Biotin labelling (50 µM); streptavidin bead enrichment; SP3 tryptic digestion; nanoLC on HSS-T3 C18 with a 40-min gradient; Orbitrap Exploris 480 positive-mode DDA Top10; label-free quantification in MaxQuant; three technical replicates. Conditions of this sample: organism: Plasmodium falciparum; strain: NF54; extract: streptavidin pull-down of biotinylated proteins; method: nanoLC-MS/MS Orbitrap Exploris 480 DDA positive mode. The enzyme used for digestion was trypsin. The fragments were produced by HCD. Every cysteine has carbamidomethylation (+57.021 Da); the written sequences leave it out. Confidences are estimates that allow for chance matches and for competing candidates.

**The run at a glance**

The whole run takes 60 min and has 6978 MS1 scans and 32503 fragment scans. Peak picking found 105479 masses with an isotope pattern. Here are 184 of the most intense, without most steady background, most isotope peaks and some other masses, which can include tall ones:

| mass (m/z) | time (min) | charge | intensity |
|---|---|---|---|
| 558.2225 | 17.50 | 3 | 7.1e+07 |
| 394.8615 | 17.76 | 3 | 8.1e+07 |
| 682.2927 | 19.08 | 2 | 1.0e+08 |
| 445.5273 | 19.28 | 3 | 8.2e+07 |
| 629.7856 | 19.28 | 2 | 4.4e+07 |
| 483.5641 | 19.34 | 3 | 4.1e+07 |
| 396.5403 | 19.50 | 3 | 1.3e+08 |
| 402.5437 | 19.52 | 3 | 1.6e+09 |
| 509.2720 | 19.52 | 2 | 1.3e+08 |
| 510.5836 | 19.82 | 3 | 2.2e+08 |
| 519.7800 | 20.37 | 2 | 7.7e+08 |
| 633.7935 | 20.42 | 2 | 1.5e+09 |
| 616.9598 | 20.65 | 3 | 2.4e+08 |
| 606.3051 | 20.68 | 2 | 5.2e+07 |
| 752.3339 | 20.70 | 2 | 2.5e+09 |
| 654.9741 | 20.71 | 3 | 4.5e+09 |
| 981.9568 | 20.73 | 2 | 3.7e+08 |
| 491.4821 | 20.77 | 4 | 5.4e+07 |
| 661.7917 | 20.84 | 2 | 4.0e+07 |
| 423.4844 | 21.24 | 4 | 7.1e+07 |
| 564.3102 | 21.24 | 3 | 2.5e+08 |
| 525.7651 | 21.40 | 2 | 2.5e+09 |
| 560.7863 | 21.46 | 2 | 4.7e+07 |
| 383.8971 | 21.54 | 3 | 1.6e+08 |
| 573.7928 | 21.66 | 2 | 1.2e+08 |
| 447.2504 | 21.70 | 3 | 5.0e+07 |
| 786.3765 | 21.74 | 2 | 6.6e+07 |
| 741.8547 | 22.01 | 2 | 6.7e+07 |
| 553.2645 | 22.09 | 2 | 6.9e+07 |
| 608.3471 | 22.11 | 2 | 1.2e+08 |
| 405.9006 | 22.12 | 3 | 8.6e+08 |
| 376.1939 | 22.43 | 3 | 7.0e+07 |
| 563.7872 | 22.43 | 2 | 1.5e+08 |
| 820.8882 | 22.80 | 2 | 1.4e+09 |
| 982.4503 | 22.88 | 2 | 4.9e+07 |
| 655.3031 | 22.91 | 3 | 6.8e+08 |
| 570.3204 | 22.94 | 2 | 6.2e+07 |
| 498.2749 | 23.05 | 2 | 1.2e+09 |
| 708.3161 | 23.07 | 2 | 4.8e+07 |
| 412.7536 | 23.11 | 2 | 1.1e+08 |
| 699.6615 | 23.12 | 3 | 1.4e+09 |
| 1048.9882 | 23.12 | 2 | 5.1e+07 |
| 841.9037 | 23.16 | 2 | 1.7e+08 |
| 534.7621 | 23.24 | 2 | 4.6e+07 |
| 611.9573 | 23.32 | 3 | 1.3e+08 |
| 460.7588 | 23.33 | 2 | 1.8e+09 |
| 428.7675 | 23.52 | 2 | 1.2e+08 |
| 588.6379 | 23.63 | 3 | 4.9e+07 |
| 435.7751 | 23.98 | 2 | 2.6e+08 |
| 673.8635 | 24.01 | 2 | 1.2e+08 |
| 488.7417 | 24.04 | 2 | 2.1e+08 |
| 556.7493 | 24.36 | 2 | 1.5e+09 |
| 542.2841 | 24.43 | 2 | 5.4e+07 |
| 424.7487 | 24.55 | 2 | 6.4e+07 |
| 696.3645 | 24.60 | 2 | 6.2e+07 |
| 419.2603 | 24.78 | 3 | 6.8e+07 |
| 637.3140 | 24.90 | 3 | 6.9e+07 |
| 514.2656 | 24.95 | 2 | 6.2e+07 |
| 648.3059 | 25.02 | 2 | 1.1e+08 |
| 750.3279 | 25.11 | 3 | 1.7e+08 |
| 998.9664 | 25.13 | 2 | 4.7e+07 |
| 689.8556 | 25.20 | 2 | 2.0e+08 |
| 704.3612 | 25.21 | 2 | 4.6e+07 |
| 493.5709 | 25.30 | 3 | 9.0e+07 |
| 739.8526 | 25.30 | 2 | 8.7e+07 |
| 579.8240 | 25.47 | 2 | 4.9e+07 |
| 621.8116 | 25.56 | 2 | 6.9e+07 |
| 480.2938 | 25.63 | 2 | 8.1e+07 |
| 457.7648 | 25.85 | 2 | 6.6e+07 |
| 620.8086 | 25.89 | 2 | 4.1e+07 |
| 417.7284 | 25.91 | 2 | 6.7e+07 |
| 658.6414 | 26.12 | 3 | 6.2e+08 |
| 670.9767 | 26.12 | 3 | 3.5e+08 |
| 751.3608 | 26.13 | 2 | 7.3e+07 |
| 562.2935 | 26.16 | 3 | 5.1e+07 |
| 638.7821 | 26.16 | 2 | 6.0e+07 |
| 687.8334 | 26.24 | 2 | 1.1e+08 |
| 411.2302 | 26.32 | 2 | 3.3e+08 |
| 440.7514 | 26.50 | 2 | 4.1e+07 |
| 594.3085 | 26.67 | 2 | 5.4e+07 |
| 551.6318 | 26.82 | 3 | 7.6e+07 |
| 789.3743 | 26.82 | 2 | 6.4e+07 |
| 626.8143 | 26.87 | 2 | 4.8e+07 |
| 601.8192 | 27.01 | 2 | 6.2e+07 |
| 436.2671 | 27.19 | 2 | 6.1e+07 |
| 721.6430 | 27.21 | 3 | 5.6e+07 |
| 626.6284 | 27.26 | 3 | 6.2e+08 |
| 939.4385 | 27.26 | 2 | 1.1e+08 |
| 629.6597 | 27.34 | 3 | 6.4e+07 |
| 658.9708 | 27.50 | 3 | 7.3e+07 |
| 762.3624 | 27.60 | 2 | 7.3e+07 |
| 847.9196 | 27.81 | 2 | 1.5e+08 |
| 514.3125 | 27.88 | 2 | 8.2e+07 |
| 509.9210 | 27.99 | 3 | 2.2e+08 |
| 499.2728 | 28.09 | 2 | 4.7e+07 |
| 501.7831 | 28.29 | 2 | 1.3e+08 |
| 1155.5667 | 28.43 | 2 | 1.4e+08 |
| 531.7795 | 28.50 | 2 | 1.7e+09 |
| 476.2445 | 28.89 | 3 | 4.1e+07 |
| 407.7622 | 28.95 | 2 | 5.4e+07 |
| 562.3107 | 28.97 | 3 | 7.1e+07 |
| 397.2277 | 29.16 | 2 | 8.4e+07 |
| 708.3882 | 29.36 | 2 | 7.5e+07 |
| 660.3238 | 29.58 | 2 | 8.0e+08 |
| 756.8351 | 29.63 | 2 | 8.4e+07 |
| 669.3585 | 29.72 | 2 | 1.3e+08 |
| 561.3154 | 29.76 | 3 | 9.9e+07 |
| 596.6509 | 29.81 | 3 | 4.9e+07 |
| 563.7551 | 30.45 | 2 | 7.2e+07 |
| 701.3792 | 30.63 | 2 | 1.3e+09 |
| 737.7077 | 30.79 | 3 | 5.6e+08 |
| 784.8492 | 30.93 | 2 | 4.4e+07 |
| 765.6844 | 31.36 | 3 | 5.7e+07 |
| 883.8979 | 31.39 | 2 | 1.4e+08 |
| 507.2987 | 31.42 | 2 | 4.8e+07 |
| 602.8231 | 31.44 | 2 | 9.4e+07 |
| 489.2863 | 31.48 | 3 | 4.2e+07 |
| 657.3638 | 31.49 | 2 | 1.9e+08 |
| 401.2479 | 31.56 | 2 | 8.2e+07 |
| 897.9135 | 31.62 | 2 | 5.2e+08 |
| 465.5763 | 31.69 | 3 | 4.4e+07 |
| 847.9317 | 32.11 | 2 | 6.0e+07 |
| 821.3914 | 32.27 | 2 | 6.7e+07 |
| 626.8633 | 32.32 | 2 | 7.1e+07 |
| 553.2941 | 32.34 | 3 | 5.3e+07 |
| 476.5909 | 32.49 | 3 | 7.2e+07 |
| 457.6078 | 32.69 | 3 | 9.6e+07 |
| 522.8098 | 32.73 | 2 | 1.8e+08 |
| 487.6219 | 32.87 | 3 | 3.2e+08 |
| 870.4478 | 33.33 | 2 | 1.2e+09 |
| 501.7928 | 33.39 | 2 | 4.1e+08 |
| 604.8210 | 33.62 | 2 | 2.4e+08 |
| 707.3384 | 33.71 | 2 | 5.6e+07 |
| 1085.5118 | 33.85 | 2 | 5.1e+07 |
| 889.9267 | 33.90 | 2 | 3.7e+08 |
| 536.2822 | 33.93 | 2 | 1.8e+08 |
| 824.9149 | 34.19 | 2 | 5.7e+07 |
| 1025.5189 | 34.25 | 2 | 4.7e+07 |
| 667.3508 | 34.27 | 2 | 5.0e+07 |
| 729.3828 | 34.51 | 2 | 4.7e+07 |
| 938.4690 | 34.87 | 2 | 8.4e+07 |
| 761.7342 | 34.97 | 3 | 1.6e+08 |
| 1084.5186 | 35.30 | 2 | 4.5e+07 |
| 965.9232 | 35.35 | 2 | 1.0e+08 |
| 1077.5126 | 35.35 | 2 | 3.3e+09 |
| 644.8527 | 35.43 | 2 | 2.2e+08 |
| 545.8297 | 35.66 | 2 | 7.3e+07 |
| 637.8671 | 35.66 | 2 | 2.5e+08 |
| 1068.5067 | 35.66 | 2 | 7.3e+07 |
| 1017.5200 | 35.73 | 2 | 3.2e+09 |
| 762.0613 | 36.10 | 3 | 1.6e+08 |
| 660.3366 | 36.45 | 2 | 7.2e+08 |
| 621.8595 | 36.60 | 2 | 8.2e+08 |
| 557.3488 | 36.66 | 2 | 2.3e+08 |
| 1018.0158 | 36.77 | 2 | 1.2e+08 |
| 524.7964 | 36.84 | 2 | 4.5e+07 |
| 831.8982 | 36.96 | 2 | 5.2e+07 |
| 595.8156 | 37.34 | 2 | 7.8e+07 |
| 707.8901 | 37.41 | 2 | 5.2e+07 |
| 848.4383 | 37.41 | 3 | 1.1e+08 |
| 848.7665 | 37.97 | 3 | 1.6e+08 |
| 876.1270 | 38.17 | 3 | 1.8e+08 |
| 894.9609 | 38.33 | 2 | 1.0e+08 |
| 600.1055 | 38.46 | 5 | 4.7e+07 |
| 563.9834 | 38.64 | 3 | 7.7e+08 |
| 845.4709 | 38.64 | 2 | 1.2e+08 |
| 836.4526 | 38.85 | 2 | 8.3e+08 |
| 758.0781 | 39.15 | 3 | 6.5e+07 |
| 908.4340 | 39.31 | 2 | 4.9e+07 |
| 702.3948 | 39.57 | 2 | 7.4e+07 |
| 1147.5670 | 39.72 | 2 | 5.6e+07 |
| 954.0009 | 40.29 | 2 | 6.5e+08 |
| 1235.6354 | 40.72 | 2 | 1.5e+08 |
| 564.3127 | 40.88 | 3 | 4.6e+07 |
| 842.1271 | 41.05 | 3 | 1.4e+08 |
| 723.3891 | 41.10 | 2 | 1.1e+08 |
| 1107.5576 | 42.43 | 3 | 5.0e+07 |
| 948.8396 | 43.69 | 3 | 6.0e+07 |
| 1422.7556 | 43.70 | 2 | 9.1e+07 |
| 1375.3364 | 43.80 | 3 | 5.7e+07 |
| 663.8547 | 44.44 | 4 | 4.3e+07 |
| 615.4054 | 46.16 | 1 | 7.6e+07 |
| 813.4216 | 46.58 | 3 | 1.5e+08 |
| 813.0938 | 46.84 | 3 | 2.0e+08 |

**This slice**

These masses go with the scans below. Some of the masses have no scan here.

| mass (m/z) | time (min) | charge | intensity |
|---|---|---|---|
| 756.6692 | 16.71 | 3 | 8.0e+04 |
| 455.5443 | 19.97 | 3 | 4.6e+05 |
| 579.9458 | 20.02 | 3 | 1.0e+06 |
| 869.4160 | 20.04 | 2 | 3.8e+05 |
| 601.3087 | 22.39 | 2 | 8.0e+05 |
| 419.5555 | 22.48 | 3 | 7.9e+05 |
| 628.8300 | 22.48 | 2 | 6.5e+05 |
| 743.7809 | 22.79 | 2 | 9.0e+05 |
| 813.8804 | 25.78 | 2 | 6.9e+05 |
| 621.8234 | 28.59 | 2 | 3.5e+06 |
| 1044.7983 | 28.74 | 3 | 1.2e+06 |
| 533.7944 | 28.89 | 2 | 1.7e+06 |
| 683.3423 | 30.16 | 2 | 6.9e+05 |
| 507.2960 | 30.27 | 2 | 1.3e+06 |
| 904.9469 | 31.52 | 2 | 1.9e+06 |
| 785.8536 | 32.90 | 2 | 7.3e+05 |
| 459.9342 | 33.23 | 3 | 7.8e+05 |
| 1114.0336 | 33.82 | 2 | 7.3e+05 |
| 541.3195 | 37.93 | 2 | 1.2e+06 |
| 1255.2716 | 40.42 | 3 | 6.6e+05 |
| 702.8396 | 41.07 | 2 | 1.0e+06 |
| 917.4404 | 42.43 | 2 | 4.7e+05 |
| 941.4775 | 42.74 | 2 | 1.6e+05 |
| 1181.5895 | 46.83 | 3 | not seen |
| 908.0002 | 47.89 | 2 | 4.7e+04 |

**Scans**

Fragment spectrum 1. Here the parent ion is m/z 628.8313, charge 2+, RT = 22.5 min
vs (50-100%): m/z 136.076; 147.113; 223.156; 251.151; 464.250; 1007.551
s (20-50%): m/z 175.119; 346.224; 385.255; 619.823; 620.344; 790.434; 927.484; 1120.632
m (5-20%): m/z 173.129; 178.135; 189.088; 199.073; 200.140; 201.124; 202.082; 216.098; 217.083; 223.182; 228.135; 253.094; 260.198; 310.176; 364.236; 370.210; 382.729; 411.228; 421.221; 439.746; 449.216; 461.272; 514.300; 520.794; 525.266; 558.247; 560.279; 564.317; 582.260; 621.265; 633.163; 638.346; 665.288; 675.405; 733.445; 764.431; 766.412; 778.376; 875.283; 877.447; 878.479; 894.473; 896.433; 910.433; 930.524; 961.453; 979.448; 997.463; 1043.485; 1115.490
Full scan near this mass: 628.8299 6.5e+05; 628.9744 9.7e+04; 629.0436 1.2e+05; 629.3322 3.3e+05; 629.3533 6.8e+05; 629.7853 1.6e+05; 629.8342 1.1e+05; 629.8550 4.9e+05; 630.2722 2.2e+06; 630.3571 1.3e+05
Matched peaks:
y1	147.113
y2	260.198
y4	461.272
y6	675.405
y7	790.434
y8	927.484
y8²⁺	464.250
y9²⁺	520.794
y10²⁺	564.317
b2	217.083
b5	582.260
b8	910.433
b9	997.463
b2-H2O	199.073
b4-H2O	449.216
b6-H2O	665.288
b7-H2O	778.376
b9-H2O	979.448
a2	189.088
precursor-H2O²⁺	619.823
Rank 1: ESIHDTINSLK - 99%
Looks chimeric with: HLLQQINTYK/2 at m/z 629.35, with b2 251.151, y2 310.176, b3 364.236, y3 411.228, y4 525.266, y6 766.412, y7 894.473, y8 1007.551

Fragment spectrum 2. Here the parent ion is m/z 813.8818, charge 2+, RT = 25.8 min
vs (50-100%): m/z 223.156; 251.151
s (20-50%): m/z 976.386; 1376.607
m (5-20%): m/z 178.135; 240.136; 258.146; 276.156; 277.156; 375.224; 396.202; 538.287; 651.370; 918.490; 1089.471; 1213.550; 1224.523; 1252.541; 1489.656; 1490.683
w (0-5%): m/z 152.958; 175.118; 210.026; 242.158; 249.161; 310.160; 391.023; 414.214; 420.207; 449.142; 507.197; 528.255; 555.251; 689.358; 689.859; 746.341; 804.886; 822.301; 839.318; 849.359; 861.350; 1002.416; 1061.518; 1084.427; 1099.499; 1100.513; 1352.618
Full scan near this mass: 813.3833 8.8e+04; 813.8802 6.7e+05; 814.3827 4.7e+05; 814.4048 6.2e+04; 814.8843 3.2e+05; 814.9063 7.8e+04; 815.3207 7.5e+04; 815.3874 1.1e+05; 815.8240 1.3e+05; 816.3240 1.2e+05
Matched peaks:
y2	276.156
y3	375.224
y4	538.287
y5	651.370
y9	1099.499
y10	1213.550
y11	1376.607
b2	251.151
b3	414.214
b4	528.255
b7	861.350
b8	976.386
b9	1089.471
b10	1252.541
y2-H2O	258.146
b3-H2O	396.202
a2	223.156
int(IY-CO)	249.161
int(IY)	277.156
Rank 1: HIYNSMDDLYVEK - 99%

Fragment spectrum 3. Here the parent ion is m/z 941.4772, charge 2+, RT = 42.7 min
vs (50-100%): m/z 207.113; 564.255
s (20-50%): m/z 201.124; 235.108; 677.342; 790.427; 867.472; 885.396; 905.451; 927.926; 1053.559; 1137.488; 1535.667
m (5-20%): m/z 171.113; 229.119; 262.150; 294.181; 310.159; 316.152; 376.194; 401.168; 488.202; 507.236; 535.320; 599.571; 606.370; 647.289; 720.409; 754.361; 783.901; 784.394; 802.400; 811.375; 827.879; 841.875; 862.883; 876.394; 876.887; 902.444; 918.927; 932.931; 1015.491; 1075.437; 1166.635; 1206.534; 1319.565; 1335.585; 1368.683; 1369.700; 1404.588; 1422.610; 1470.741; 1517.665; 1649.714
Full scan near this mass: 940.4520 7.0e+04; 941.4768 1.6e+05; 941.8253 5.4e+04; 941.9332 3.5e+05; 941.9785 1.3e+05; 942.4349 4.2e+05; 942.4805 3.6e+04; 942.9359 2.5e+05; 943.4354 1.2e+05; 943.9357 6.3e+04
Matched peaks:
y2	294.181
y4	535.320
y5	606.370
y6	720.409
y7	867.472
y8	1053.559
y9	1166.635
y11	1368.683
y13²⁺	783.901
b2	229.119
b3	316.152
b9	1015.491
b8-H2O	811.375
a2	201.124
int(PTSD)	401.168
Rank 1: DISPTSDIWFNAQLFK - 99%

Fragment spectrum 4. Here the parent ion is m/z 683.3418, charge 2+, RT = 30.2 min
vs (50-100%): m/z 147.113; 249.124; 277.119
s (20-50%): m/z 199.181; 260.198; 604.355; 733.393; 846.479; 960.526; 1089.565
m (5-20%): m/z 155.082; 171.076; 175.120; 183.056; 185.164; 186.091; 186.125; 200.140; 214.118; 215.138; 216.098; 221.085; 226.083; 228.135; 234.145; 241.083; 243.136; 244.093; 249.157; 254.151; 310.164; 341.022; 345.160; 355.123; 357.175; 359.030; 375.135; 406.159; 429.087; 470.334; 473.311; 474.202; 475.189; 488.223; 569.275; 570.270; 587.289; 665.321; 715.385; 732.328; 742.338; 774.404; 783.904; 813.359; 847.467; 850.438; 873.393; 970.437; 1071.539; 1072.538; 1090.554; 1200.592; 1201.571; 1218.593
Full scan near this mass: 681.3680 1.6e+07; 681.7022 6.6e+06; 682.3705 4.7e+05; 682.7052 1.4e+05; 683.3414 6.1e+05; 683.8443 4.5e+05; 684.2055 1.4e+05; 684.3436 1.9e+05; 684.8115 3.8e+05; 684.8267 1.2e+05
Matched peaks:
y1	147.113
y2	260.198
y4	473.311
y5	604.355
y6	733.393
y7	846.479
y8	960.526
y9	1089.565
b2	277.119
b3	406.159
y6-H2O	715.385
y9-NH3	1072.538
y10-H2O	1200.592
b10-H2O	1201.571
a2	249.124
int(NV-CO)	186.125
int(NL-CO)	200.140
int(NV)	214.118
int(LE-CO)	215.138
int(EN-CO)	216.098
int(EN-H2O)	226.083
int(NL)	228.135
int(LE)	243.136
int(EN)	244.093
int(MNV)	345.160
int(ENL)	357.175
int(EMN)	375.135
int(EMNV)	474.202
Rank 1: FEENLEMNVIK - 99%

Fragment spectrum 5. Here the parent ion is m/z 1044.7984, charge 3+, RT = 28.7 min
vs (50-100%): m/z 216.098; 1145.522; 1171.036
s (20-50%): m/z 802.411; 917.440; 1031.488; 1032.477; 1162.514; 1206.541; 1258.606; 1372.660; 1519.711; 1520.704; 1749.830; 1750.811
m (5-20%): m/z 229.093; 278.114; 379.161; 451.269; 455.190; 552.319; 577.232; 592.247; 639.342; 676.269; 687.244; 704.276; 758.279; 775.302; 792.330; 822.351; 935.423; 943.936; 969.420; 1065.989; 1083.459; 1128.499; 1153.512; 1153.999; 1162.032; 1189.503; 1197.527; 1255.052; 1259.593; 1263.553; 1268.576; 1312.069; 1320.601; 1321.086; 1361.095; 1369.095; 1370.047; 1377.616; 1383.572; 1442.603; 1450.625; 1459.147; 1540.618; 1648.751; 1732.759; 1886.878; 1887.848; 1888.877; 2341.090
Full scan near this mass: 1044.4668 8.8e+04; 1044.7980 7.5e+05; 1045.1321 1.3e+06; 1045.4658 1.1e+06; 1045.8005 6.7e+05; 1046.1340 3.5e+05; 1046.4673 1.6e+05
Matched peaks:
y3	451.269
y4	552.319
y5	639.342
y6	802.411
y7	917.440
y8	1031.488
y9	1145.522
y10	1258.606
y11	1372.660
y12	1519.711
y13	1648.751
y14	1749.830
y15	1886.878
y15²⁺	943.936
y19	2341.090
y19²⁺	1171.036
y20²⁺	1206.541
y21²⁺	1263.553
y22²⁺	1320.601
y23²⁺	1377.616
y24²⁺	1459.147
b2	216.098
b3	379.161
b7	792.330
b12	1383.572
y9-NH3	1128.499
y14-NH3	1732.759
y15-NH3²⁺	935.423
y19-H2O²⁺	1162.032
y19-NH3²⁺	1162.514
y20-H2O²⁺	1197.527
y21-NH3²⁺	1255.052
y22-NH3²⁺	1312.069
y23-NH3²⁺	1369.095
y24-NH3²⁺	1450.625
b6-NH3	704.276
b7-NH3	775.302
int(NN)	229.093
int(YN)	278.114
int(PNNE)	455.190
int(PNNEH)	592.247
y12 M+1	1520.704
Rank 1: SQYNNNAPNNEHTEFNLNNDYSTYIR - 99%

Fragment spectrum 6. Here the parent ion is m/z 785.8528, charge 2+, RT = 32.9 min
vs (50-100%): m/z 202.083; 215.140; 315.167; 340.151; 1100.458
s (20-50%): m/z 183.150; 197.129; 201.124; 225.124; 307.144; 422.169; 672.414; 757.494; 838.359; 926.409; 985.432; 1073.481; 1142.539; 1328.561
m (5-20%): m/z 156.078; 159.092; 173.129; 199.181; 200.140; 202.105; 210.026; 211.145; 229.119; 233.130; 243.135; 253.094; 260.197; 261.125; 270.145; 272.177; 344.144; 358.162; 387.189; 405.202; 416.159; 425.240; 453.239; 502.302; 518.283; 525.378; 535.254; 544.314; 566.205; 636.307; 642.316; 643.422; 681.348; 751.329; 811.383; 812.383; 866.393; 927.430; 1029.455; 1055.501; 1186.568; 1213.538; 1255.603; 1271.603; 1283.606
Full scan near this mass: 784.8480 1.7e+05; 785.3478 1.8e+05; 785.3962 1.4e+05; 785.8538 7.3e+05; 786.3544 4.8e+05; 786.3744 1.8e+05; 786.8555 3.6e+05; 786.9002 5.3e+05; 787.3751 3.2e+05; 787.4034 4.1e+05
Matched peaks:
y2	307.144
y3	422.169
y4	535.254
y5	636.307
y6	751.329
y7	838.359
y8	985.432
y9	1100.458
y10	1213.538
y11	1328.561
b2	243.135
b3	358.162
b2-H2O	225.124
b3-H2O	340.151
b4-H2O	453.239
a2	215.140
int(DID)	344.144
Rank 1: EIDIDFSDTLDCK - 99%

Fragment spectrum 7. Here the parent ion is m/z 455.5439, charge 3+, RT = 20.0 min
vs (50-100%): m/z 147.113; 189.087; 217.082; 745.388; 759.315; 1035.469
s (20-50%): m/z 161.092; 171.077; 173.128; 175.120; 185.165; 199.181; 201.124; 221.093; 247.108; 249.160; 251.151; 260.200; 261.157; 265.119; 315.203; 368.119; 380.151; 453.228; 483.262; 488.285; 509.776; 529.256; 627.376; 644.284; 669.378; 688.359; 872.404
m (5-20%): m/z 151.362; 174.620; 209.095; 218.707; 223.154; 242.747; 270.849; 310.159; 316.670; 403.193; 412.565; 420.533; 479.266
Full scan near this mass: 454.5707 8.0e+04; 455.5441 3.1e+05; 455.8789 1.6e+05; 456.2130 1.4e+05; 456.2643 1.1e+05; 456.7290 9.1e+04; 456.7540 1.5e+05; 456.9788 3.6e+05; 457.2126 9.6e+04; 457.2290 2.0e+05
Matched peaks:
y1	147.113
y2	261.157
y4	529.256
y5	644.284
y6	759.315
y7	872.404
y8	1035.469
b2	201.124
a2	173.128
int(DDH)	368.119
Rank 1: ISEYIDDHMNK - 99%

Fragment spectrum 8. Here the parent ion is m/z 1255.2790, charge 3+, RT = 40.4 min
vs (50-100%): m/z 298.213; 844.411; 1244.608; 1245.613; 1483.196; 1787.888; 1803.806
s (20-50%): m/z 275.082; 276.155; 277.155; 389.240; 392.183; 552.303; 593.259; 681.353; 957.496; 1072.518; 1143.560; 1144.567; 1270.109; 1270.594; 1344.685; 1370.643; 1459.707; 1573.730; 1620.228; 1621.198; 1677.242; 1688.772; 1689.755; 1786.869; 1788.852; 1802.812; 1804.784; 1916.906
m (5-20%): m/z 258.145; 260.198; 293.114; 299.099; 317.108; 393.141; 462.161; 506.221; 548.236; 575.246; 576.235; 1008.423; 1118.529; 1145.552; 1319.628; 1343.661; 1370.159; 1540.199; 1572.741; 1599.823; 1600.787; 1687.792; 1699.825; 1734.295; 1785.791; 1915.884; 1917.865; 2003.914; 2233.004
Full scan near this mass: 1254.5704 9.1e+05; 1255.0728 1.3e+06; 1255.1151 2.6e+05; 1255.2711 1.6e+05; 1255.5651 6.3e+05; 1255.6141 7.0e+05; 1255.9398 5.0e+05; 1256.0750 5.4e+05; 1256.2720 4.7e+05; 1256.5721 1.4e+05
Matched peaks:
y2	260.198
y18²⁺	1118.529
y21²⁺	1270.109
y22²⁺	1319.628
y23²⁺	1370.159
y25²⁺	1483.196
y26²⁺	1540.199
y27²⁺	1620.228
y28²⁺	1677.242
b3	298.213
b17-H2O	1917.865
Rank 1: AILINCNPETVSTDYDESDRLYFDEITTEVIK - 90%
Looks chimeric with: IYDNSLDDNDVTADIYEYLEK/2 at m/z 1254.57, with y2 276.155, b2 277.155, y3 389.240, b3 392.183, y4 552.303, b5 593.259, y6 844.411, y7 957.496, y8 1072.518, y9 1143.560, y10 1244.608, y13 1572.741, y16 1915.884

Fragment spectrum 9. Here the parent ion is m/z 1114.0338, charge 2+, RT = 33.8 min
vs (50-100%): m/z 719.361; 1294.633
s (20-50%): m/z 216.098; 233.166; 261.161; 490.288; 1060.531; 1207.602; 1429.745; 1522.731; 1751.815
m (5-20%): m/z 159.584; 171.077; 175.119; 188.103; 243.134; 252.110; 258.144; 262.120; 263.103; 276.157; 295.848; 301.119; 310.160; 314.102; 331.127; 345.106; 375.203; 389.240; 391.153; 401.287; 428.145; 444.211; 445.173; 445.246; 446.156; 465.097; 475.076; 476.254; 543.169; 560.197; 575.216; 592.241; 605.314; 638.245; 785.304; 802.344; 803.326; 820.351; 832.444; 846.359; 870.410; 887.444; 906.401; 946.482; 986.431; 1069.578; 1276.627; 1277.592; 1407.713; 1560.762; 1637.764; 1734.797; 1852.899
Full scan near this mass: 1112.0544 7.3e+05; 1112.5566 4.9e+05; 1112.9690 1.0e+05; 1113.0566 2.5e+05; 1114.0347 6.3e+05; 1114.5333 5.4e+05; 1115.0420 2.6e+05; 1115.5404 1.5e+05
Matched peaks:
y2	276.157
y3	389.240
y4	490.288
y5	605.314
y6	719.361
y7	832.444
y8	946.482
y9	1060.531
y10	1207.602
y11	1294.633
y12	1407.713
y13	1522.731
y14	1637.764
y15	1751.815
b2	261.161
b3	375.203
b4	476.254
b7	820.351
y2-H2O	258.144
y11-H2O	1276.627
y11-NH3	1277.592
y15-NH3	1734.797
b7-H2O	802.344
b7-NH3	803.326
a2	233.166
int(NT-CO)	188.103
int(NT)	216.098
int(LE)	243.134
int(FN)	262.120
int(TND)	331.127
int(NDD)	345.106
int(INDT)	444.211
int(TNDD)	446.156
Rank 1: IFNTNDDISFNNINDTLEK - 99%

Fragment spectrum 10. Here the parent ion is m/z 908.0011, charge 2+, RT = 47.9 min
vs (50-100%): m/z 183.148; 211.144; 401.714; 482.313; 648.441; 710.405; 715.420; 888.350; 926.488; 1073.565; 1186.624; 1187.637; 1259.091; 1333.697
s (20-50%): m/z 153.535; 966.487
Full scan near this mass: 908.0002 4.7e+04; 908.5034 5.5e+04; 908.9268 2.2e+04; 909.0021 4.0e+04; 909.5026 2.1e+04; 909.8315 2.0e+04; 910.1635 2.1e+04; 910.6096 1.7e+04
Matched peaks:
y4	482.313
y6	710.405
y8	926.488
y9	1073.565
y10	1186.624
b12	1333.697
int(LP)	211.144
y10 M+1	1187.637
Rank 1: SALPLFLFSEPMPPLR - 90%

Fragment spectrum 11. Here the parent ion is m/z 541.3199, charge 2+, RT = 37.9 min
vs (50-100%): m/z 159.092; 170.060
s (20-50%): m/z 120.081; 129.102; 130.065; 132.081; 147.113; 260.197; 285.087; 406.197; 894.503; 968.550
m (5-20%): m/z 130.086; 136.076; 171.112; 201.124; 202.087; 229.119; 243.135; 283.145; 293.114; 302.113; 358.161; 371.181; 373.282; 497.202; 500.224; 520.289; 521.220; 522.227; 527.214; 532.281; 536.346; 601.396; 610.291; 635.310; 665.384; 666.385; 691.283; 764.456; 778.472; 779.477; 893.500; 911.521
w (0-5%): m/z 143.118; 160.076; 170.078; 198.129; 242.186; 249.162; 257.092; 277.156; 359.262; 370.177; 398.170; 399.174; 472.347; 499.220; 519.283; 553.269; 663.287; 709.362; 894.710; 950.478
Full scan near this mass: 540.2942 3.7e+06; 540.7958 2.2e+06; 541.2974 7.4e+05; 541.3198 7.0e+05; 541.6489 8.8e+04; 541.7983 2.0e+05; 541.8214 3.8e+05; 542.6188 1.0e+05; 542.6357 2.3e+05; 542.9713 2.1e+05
Matched peaks:
y1	147.113
y2	260.197
y3	359.262
y4	472.347
y5	601.396
y6	764.456
y7	911.521
y8	968.550
b2	171.112
b5	610.291
y1-H2O	129.102
y1-NH3	130.086
y2-H2O	242.186
y7-H2O	893.500
y7-NH3	894.503
a2	143.118
int(YEL)	406.197
int(GFYE)	497.202
int(FYEL)	553.269
immonium F	120.081
immonium Y	136.076
Rank 1: IGFYELVLK - 99%

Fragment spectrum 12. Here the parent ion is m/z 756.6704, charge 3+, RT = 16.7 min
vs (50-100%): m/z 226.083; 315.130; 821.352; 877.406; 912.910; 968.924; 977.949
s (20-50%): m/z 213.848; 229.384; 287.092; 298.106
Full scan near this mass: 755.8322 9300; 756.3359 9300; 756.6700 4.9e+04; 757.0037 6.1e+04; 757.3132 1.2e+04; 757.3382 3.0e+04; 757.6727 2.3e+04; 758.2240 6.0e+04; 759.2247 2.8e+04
Matched peaks:
y14²⁺	877.406
y15²⁺	912.910
b3	315.130
y16-NH3²⁺	968.924
b2-H2O	226.083
b3-NH3	298.106
Rank 1: (ac)-SNAEALNDNKNDEDEYKEK - 60%

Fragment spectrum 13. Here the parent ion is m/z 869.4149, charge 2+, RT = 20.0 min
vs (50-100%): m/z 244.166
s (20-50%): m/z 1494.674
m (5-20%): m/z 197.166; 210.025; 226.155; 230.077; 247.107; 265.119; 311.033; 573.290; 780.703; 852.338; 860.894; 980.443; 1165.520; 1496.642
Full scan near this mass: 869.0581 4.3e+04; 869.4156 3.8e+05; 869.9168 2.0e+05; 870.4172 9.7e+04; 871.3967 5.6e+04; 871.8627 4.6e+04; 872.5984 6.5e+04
Matched peaks:
y2	244.166
y8	980.443
y10	1165.520
y13	1496.642
b5	573.290
b13	1494.674
y2-H2O	226.155
precursor-NH3²⁺	860.894
int(TY-H2O)	247.107
int(TY)	265.119
Rank 1: KITDDGQIDETYDPK - 90%

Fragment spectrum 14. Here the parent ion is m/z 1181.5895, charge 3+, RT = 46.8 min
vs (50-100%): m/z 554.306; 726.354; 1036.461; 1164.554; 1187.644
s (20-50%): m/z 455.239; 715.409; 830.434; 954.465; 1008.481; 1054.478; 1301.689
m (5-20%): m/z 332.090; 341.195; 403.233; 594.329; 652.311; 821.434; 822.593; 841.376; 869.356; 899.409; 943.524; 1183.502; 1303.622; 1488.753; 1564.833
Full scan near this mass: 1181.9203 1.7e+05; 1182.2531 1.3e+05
Matched peaks:
y3	403.233
y6	715.409
y7	830.434
y8	943.524
y10	1187.644
y10²⁺	594.329
y11	1301.689
Rank 1: AGGLGINLTAANHVIMYDEDWNPFIDLQAIDR - 60%

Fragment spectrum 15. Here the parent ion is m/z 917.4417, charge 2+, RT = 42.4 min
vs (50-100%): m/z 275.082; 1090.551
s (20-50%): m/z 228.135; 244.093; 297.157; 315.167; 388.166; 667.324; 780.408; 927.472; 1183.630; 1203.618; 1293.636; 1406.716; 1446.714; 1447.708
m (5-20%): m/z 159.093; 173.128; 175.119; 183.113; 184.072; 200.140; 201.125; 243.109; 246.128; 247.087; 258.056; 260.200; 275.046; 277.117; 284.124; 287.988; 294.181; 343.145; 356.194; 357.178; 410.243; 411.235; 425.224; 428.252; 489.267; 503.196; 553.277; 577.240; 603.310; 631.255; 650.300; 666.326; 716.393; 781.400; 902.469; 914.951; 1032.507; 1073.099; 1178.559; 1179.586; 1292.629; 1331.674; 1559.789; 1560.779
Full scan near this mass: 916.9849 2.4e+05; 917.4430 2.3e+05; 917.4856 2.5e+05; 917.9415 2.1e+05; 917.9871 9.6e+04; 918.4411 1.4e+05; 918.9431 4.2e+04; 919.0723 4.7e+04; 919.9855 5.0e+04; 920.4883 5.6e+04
Matched peaks:
y2	294.181
y3	425.224
y4	553.277
y5	667.324
y6	780.408
y7	927.472
y8	1090.551
y9	1203.618
y10	1331.674
y11	1446.714
y12	1559.789
b2	275.082
b3	388.166
b4	503.196
b5	631.255
y5-NH3	650.300
b2-NH3	258.056
a2	247.087
int(NQ)	243.109
int(DQ)	244.093
int(LNQ)	356.194
int(IDQ)	357.178
y11 M+1	1447.708
y12 M+1	1560.779
Rank 1: NCIDQIYFLNQMFK - 99%
Looks chimeric with: LNSIINFEWINNDLK/2 at m/z 916.98, with b2 228.135, b3 315.167, b4 428.252, y4 489.267, y5 603.310, y6 716.393, y7 902.469, y10 1292.629

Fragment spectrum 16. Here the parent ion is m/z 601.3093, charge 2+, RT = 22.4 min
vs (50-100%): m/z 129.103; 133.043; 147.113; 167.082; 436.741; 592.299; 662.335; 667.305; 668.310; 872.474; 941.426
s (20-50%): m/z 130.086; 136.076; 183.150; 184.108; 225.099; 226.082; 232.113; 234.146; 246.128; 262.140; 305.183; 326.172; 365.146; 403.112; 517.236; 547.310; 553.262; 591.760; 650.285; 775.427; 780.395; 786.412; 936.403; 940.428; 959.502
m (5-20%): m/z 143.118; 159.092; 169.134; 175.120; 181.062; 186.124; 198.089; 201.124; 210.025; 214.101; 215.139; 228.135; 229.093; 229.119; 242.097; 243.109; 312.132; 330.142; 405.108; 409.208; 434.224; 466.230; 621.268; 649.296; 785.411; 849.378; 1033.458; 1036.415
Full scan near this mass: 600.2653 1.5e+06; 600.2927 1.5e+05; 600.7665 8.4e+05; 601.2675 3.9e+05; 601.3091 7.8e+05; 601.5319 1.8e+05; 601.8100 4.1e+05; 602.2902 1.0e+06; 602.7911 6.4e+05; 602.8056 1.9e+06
Matched peaks:
y1	147.113
y2	234.146
y3	305.183
y4	434.224
y5	547.310
y6	662.335
y7	775.427
y8	872.474
y8²⁺	436.741
y9	959.502
b2	243.109
b3	330.142
y1-H2O	129.103
y1-NH3	130.086
b2-H2O	225.099
b2-NH3	226.082
b3-H2O	312.132
precursor-H2O²⁺	592.299
int(PID)	326.172
Rank 1: QNSPIDLEASK - 99%
Looks chimeric with: QMCINSGFDK/2 at m/z 600.27, with y2 262.140, y3 409.208, y4 466.230, y5 553.262, y6 667.305, y7 780.395, y8 940.428

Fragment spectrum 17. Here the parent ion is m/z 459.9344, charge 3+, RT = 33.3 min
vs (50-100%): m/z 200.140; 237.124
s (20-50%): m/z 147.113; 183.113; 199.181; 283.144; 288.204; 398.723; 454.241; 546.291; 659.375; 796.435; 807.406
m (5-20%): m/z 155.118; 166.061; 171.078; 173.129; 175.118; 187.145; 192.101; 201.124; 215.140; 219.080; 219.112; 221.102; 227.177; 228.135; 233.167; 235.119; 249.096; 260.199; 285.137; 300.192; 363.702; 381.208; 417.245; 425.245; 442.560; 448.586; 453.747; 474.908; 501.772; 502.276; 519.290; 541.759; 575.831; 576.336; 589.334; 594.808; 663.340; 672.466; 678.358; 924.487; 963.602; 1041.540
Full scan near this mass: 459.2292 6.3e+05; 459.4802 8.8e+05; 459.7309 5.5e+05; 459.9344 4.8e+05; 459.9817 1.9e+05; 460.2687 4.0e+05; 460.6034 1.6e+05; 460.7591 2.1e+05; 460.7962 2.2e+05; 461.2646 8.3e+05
Matched peaks:
y1	175.118
y2	288.204
y3	417.245
y4	546.291
y5	659.375
y6	796.435
y6²⁺	398.723
y7	924.487
y8²⁺	519.290
y9²⁺	575.831
b2	228.135
y7-H2O²⁺	453.747
y7-NH3²⁺	454.241
a2	200.140
Rank 1: NILLQHLEELR - 99%

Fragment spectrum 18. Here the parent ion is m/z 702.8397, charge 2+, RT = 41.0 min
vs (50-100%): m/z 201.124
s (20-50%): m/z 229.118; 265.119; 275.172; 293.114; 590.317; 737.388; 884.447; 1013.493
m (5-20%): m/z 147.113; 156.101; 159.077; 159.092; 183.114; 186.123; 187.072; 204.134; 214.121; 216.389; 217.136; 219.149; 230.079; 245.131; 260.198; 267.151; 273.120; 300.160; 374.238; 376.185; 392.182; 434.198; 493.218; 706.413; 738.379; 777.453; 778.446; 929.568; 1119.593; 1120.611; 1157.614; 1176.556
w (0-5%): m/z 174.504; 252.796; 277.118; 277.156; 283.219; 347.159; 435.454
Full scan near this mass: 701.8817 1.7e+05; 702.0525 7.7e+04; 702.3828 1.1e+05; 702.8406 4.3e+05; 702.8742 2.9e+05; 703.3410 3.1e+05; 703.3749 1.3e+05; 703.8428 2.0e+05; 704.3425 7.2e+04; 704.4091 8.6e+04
Matched peaks:
y1	147.113
y2	204.134
y3	275.172
y4	374.238
y6	590.317
y7	737.388
y8	884.447
y9	1013.493
y10	1176.556
b2	229.118
b3	392.182
y2-H2O	186.123
a2	201.124
int(YE-CO)	265.119
int(EF)	277.118
int(IY)	277.156
int(YE)	293.114
Rank 1: DIYEFFSEVAGK - 99%

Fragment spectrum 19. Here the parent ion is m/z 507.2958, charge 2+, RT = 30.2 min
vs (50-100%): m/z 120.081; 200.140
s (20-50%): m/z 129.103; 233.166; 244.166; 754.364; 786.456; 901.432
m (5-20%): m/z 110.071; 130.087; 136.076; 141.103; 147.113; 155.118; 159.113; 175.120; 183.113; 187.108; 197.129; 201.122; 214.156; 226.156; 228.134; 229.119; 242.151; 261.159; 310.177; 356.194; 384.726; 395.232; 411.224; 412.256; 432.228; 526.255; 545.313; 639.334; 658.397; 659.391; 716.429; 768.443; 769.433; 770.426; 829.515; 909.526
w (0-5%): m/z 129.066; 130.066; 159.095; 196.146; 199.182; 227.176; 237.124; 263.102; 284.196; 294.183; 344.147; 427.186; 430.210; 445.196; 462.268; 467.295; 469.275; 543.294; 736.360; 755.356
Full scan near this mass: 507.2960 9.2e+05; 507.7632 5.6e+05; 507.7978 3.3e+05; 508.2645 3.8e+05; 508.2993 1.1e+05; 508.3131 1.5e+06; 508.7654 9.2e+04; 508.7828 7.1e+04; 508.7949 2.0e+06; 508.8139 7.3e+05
Matched peaks:
y1	147.113
y2	244.166
y4	432.228
y5	545.313
y6	658.397
y7	786.456
b2	228.134
b3	356.194
b4	469.275
b7	770.426
y1-H2O	129.103
y1-NH3	130.087
y2-H2O	226.156
y7-NH3	769.433
a2	200.140
int(IIG)	284.196
int(QIIG)	412.256
Rank 1: NIQIIGMPK - 99%
Looks chimeric with: LFDLDTYK/2 at m/z 507.76, with b2 261.159, y2 310.177, y3 411.224, y4 526.255, y5 639.334, y6 754.364, y7 901.432

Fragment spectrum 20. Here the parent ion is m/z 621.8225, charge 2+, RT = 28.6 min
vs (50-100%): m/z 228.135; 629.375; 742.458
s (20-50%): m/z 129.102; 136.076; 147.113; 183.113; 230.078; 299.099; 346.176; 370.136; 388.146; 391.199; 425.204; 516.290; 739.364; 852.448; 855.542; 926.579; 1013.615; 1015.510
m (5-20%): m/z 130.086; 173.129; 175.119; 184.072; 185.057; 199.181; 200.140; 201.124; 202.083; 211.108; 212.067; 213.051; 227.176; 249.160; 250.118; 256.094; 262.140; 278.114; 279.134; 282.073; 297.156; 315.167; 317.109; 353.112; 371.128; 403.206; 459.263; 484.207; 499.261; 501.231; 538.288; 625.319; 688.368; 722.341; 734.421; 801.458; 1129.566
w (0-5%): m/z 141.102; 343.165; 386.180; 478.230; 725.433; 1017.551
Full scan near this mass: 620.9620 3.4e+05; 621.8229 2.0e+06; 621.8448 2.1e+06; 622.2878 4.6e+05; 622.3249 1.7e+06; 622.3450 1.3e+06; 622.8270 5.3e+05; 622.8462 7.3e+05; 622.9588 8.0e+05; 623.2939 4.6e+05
Matched peaks:
y1	147.113
y2	262.140
y3	425.204
y4	538.288
y5	625.319
y6	739.364
y7	852.448
y8	1015.510
b2	228.135
b3	391.199
y1-H2O	129.102
y1-NH3	130.086
y6-NH3	722.341
b2-NH3	211.108
a2	200.140
int(LNS-H2O)	297.156
int(LNS)	315.167
int(YLNS)	478.230
immonium Y	136.076
Rank 1: LNYLNSIYDK - 99%
Looks chimeric with: NDSAIIILNNR/2 at m/z 621.84, with y1 175.119, b2 230.078, b3 317.109, b4 388.146, y3 403.206, b5 501.231, y4 516.290, y5 629.375, y6 742.458, y7 855.542, y8 926.579, y9 1013.615

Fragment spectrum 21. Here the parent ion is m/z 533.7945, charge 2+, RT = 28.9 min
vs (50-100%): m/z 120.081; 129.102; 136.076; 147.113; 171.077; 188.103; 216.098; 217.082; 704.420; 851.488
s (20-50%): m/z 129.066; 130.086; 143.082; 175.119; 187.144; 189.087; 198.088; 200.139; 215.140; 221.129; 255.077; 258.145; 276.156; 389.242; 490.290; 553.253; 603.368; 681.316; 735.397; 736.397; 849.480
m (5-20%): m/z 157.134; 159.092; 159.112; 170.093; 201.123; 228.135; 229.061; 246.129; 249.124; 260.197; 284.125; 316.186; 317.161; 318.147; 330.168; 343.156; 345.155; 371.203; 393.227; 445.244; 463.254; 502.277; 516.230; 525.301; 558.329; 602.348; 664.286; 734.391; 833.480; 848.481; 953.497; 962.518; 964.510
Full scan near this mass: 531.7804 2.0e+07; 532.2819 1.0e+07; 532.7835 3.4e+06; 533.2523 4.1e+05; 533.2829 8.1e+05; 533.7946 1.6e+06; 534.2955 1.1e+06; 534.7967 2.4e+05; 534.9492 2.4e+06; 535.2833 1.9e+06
Matched peaks:
y1	147.113
y2	276.156
y3	389.242
y4	490.290
y5	603.368
y6	704.420
y7	851.488
b2	216.098
y1-H2O	129.102
y1-NH3	130.086
y2-H2O	258.145
y7-H2O	833.480
b2-H2O	198.088
b3-H2O	345.155
a2	188.103
int(TI-CO)	187.144
int(TI)	215.140
int(TF-CO)	221.129
int(TF)	249.124
int(TIT)	316.186
int(TFTI)	463.254
immonium F	120.081
Rank 1: NTFTITLEK - 99%

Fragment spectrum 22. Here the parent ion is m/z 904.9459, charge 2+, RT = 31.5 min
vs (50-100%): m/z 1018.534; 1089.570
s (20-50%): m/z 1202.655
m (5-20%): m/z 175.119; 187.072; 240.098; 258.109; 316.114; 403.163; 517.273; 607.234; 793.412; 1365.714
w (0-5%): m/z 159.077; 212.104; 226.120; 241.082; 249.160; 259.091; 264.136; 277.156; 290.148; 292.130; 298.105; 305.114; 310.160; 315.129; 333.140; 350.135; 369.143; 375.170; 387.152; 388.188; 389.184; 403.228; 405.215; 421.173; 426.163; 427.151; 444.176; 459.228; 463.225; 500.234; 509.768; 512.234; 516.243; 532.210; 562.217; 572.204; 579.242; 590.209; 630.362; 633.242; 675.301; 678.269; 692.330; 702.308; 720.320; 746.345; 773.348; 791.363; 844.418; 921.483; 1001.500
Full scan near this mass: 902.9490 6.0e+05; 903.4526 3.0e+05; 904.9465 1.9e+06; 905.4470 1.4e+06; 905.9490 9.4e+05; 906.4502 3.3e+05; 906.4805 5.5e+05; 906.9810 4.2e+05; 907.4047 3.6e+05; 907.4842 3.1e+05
Matched peaks:
y1	175.119
y2	290.148
y3	403.228
y4	517.273
y5	630.362
y6	793.412
y7	921.483
y8	1018.534
y8²⁺	509.768
y9	1089.570
y10	1202.655
y11	1365.714
b2	187.072
b3	316.114
b4	444.176
b5	607.234
b6	720.320
b7	791.363
y8-NH3	1001.500
b3-H2O	298.105
b4-H2O	426.163
b4-NH3	427.151
b5-NH3	590.209
b6-H2O	702.308
b7-H2O	773.348
a2	159.077
a5	579.242
a6	692.330
int(PQ)	226.120
int(EQ-H2O)	240.098
int(EE-H2O)	241.082
int(YL-CO)	249.160
int(EQ)	258.109
int(EE)	259.091
int(QY-CO)	264.136
int(YL)	277.156
int(QY)	292.130
int(EEQ-H2O)	369.143
int(EEQ)	387.152
int(PQY)	389.184
int(EQY-H2O)	403.163
int(QYL)	405.215
int(EQY)	421.173
Rank 1: GEEQYLAPQYLNIDR - 99%

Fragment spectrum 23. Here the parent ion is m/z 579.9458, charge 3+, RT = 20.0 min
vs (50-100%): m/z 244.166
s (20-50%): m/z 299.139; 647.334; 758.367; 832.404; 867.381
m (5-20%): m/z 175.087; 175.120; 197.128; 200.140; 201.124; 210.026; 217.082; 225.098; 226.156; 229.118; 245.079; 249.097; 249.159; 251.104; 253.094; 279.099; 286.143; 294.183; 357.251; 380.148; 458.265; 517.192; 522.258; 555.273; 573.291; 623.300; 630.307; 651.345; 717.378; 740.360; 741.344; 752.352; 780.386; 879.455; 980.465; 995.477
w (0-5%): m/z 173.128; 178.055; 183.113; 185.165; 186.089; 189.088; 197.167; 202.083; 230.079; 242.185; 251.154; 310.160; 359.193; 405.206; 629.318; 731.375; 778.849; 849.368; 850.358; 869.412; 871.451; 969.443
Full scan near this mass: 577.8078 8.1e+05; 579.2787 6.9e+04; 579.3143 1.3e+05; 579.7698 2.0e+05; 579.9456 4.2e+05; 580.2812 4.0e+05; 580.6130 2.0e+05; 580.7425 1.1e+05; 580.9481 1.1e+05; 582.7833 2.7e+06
The same neutral mass as scan 13, in a different charge state and at about the same time. The peaks in common include that scan's b5, y2 and y8.
Matched peaks:
y2	244.166
y3	359.193
y4	522.258
y5	623.300
y6	752.352
y7	867.381
y8	980.465
b2	242.185
b4	458.265
b5	573.291
b6	630.307
b7	758.367
b8	871.451
y2-H2O	226.156
y7-H2O	849.368
y7-NH3	850.358
b5-H2O	555.273
b7-H2O	740.360
b7-NH3	741.344
b9-NH3	969.443
precursor²⁺	869.412
int(GQ)	186.089
int(TD-CO)	189.088
int(ID-CO)	201.124
int(TD)	217.082
int(ID)	229.118
int(DE)	245.079
int(YD-CO)	251.104
int(YD)	279.099
int(TYD)	380.148
Rank 1: KITDDGQIDETYDPK - 99%

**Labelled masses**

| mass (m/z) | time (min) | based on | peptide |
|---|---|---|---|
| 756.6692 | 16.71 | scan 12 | (ac)-SNAEALNDNKNDEDEYKEK (uncertain) |
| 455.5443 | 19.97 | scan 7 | ISEYIDDHMNK |
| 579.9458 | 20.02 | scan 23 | KITDDGQIDETYDPK |
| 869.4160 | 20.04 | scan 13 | KITDDGQIDETYDPK |
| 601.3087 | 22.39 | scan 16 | QNSPIDLEASK |
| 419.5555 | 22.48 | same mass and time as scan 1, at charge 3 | ESIHDTINSLK |
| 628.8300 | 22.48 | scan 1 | ESIHDTINSLK |
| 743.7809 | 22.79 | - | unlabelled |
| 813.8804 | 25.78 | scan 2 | HIYNSMDDLYVEK |
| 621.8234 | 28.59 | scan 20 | LNYLNSIYDK |
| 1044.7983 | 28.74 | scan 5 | SQYNNNAPNNEHTEFNLNNDYSTYIR |
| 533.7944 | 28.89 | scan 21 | NTFTITLEK |
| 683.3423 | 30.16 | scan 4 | FEENLEMNVIK |
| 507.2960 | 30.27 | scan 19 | NIQIIGMPK |
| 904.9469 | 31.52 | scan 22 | GEEQYLAPQYLNIDR |
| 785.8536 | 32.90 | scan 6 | EIDIDFSDTLDCK |
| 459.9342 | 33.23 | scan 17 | NILLQHLEELR |
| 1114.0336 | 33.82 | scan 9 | IFNTNDDISFNNINDTLEK |
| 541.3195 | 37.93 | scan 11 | IGFYELVLK |
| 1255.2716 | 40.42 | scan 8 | AILINCNPETVSTDYDESDRLYFDEITTEVIK |
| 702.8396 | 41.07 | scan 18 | DIYEFFSEVAGK |
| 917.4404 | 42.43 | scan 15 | NCIDQIYFLNQMFK |
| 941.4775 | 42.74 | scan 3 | DISPTSDIWFNAQLFK |
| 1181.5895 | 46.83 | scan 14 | AGGLGINLTAANHVIMYDEDWNPFIDLQAIDR (uncertain) |
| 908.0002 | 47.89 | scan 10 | SALPLFLFSEPMPPLR |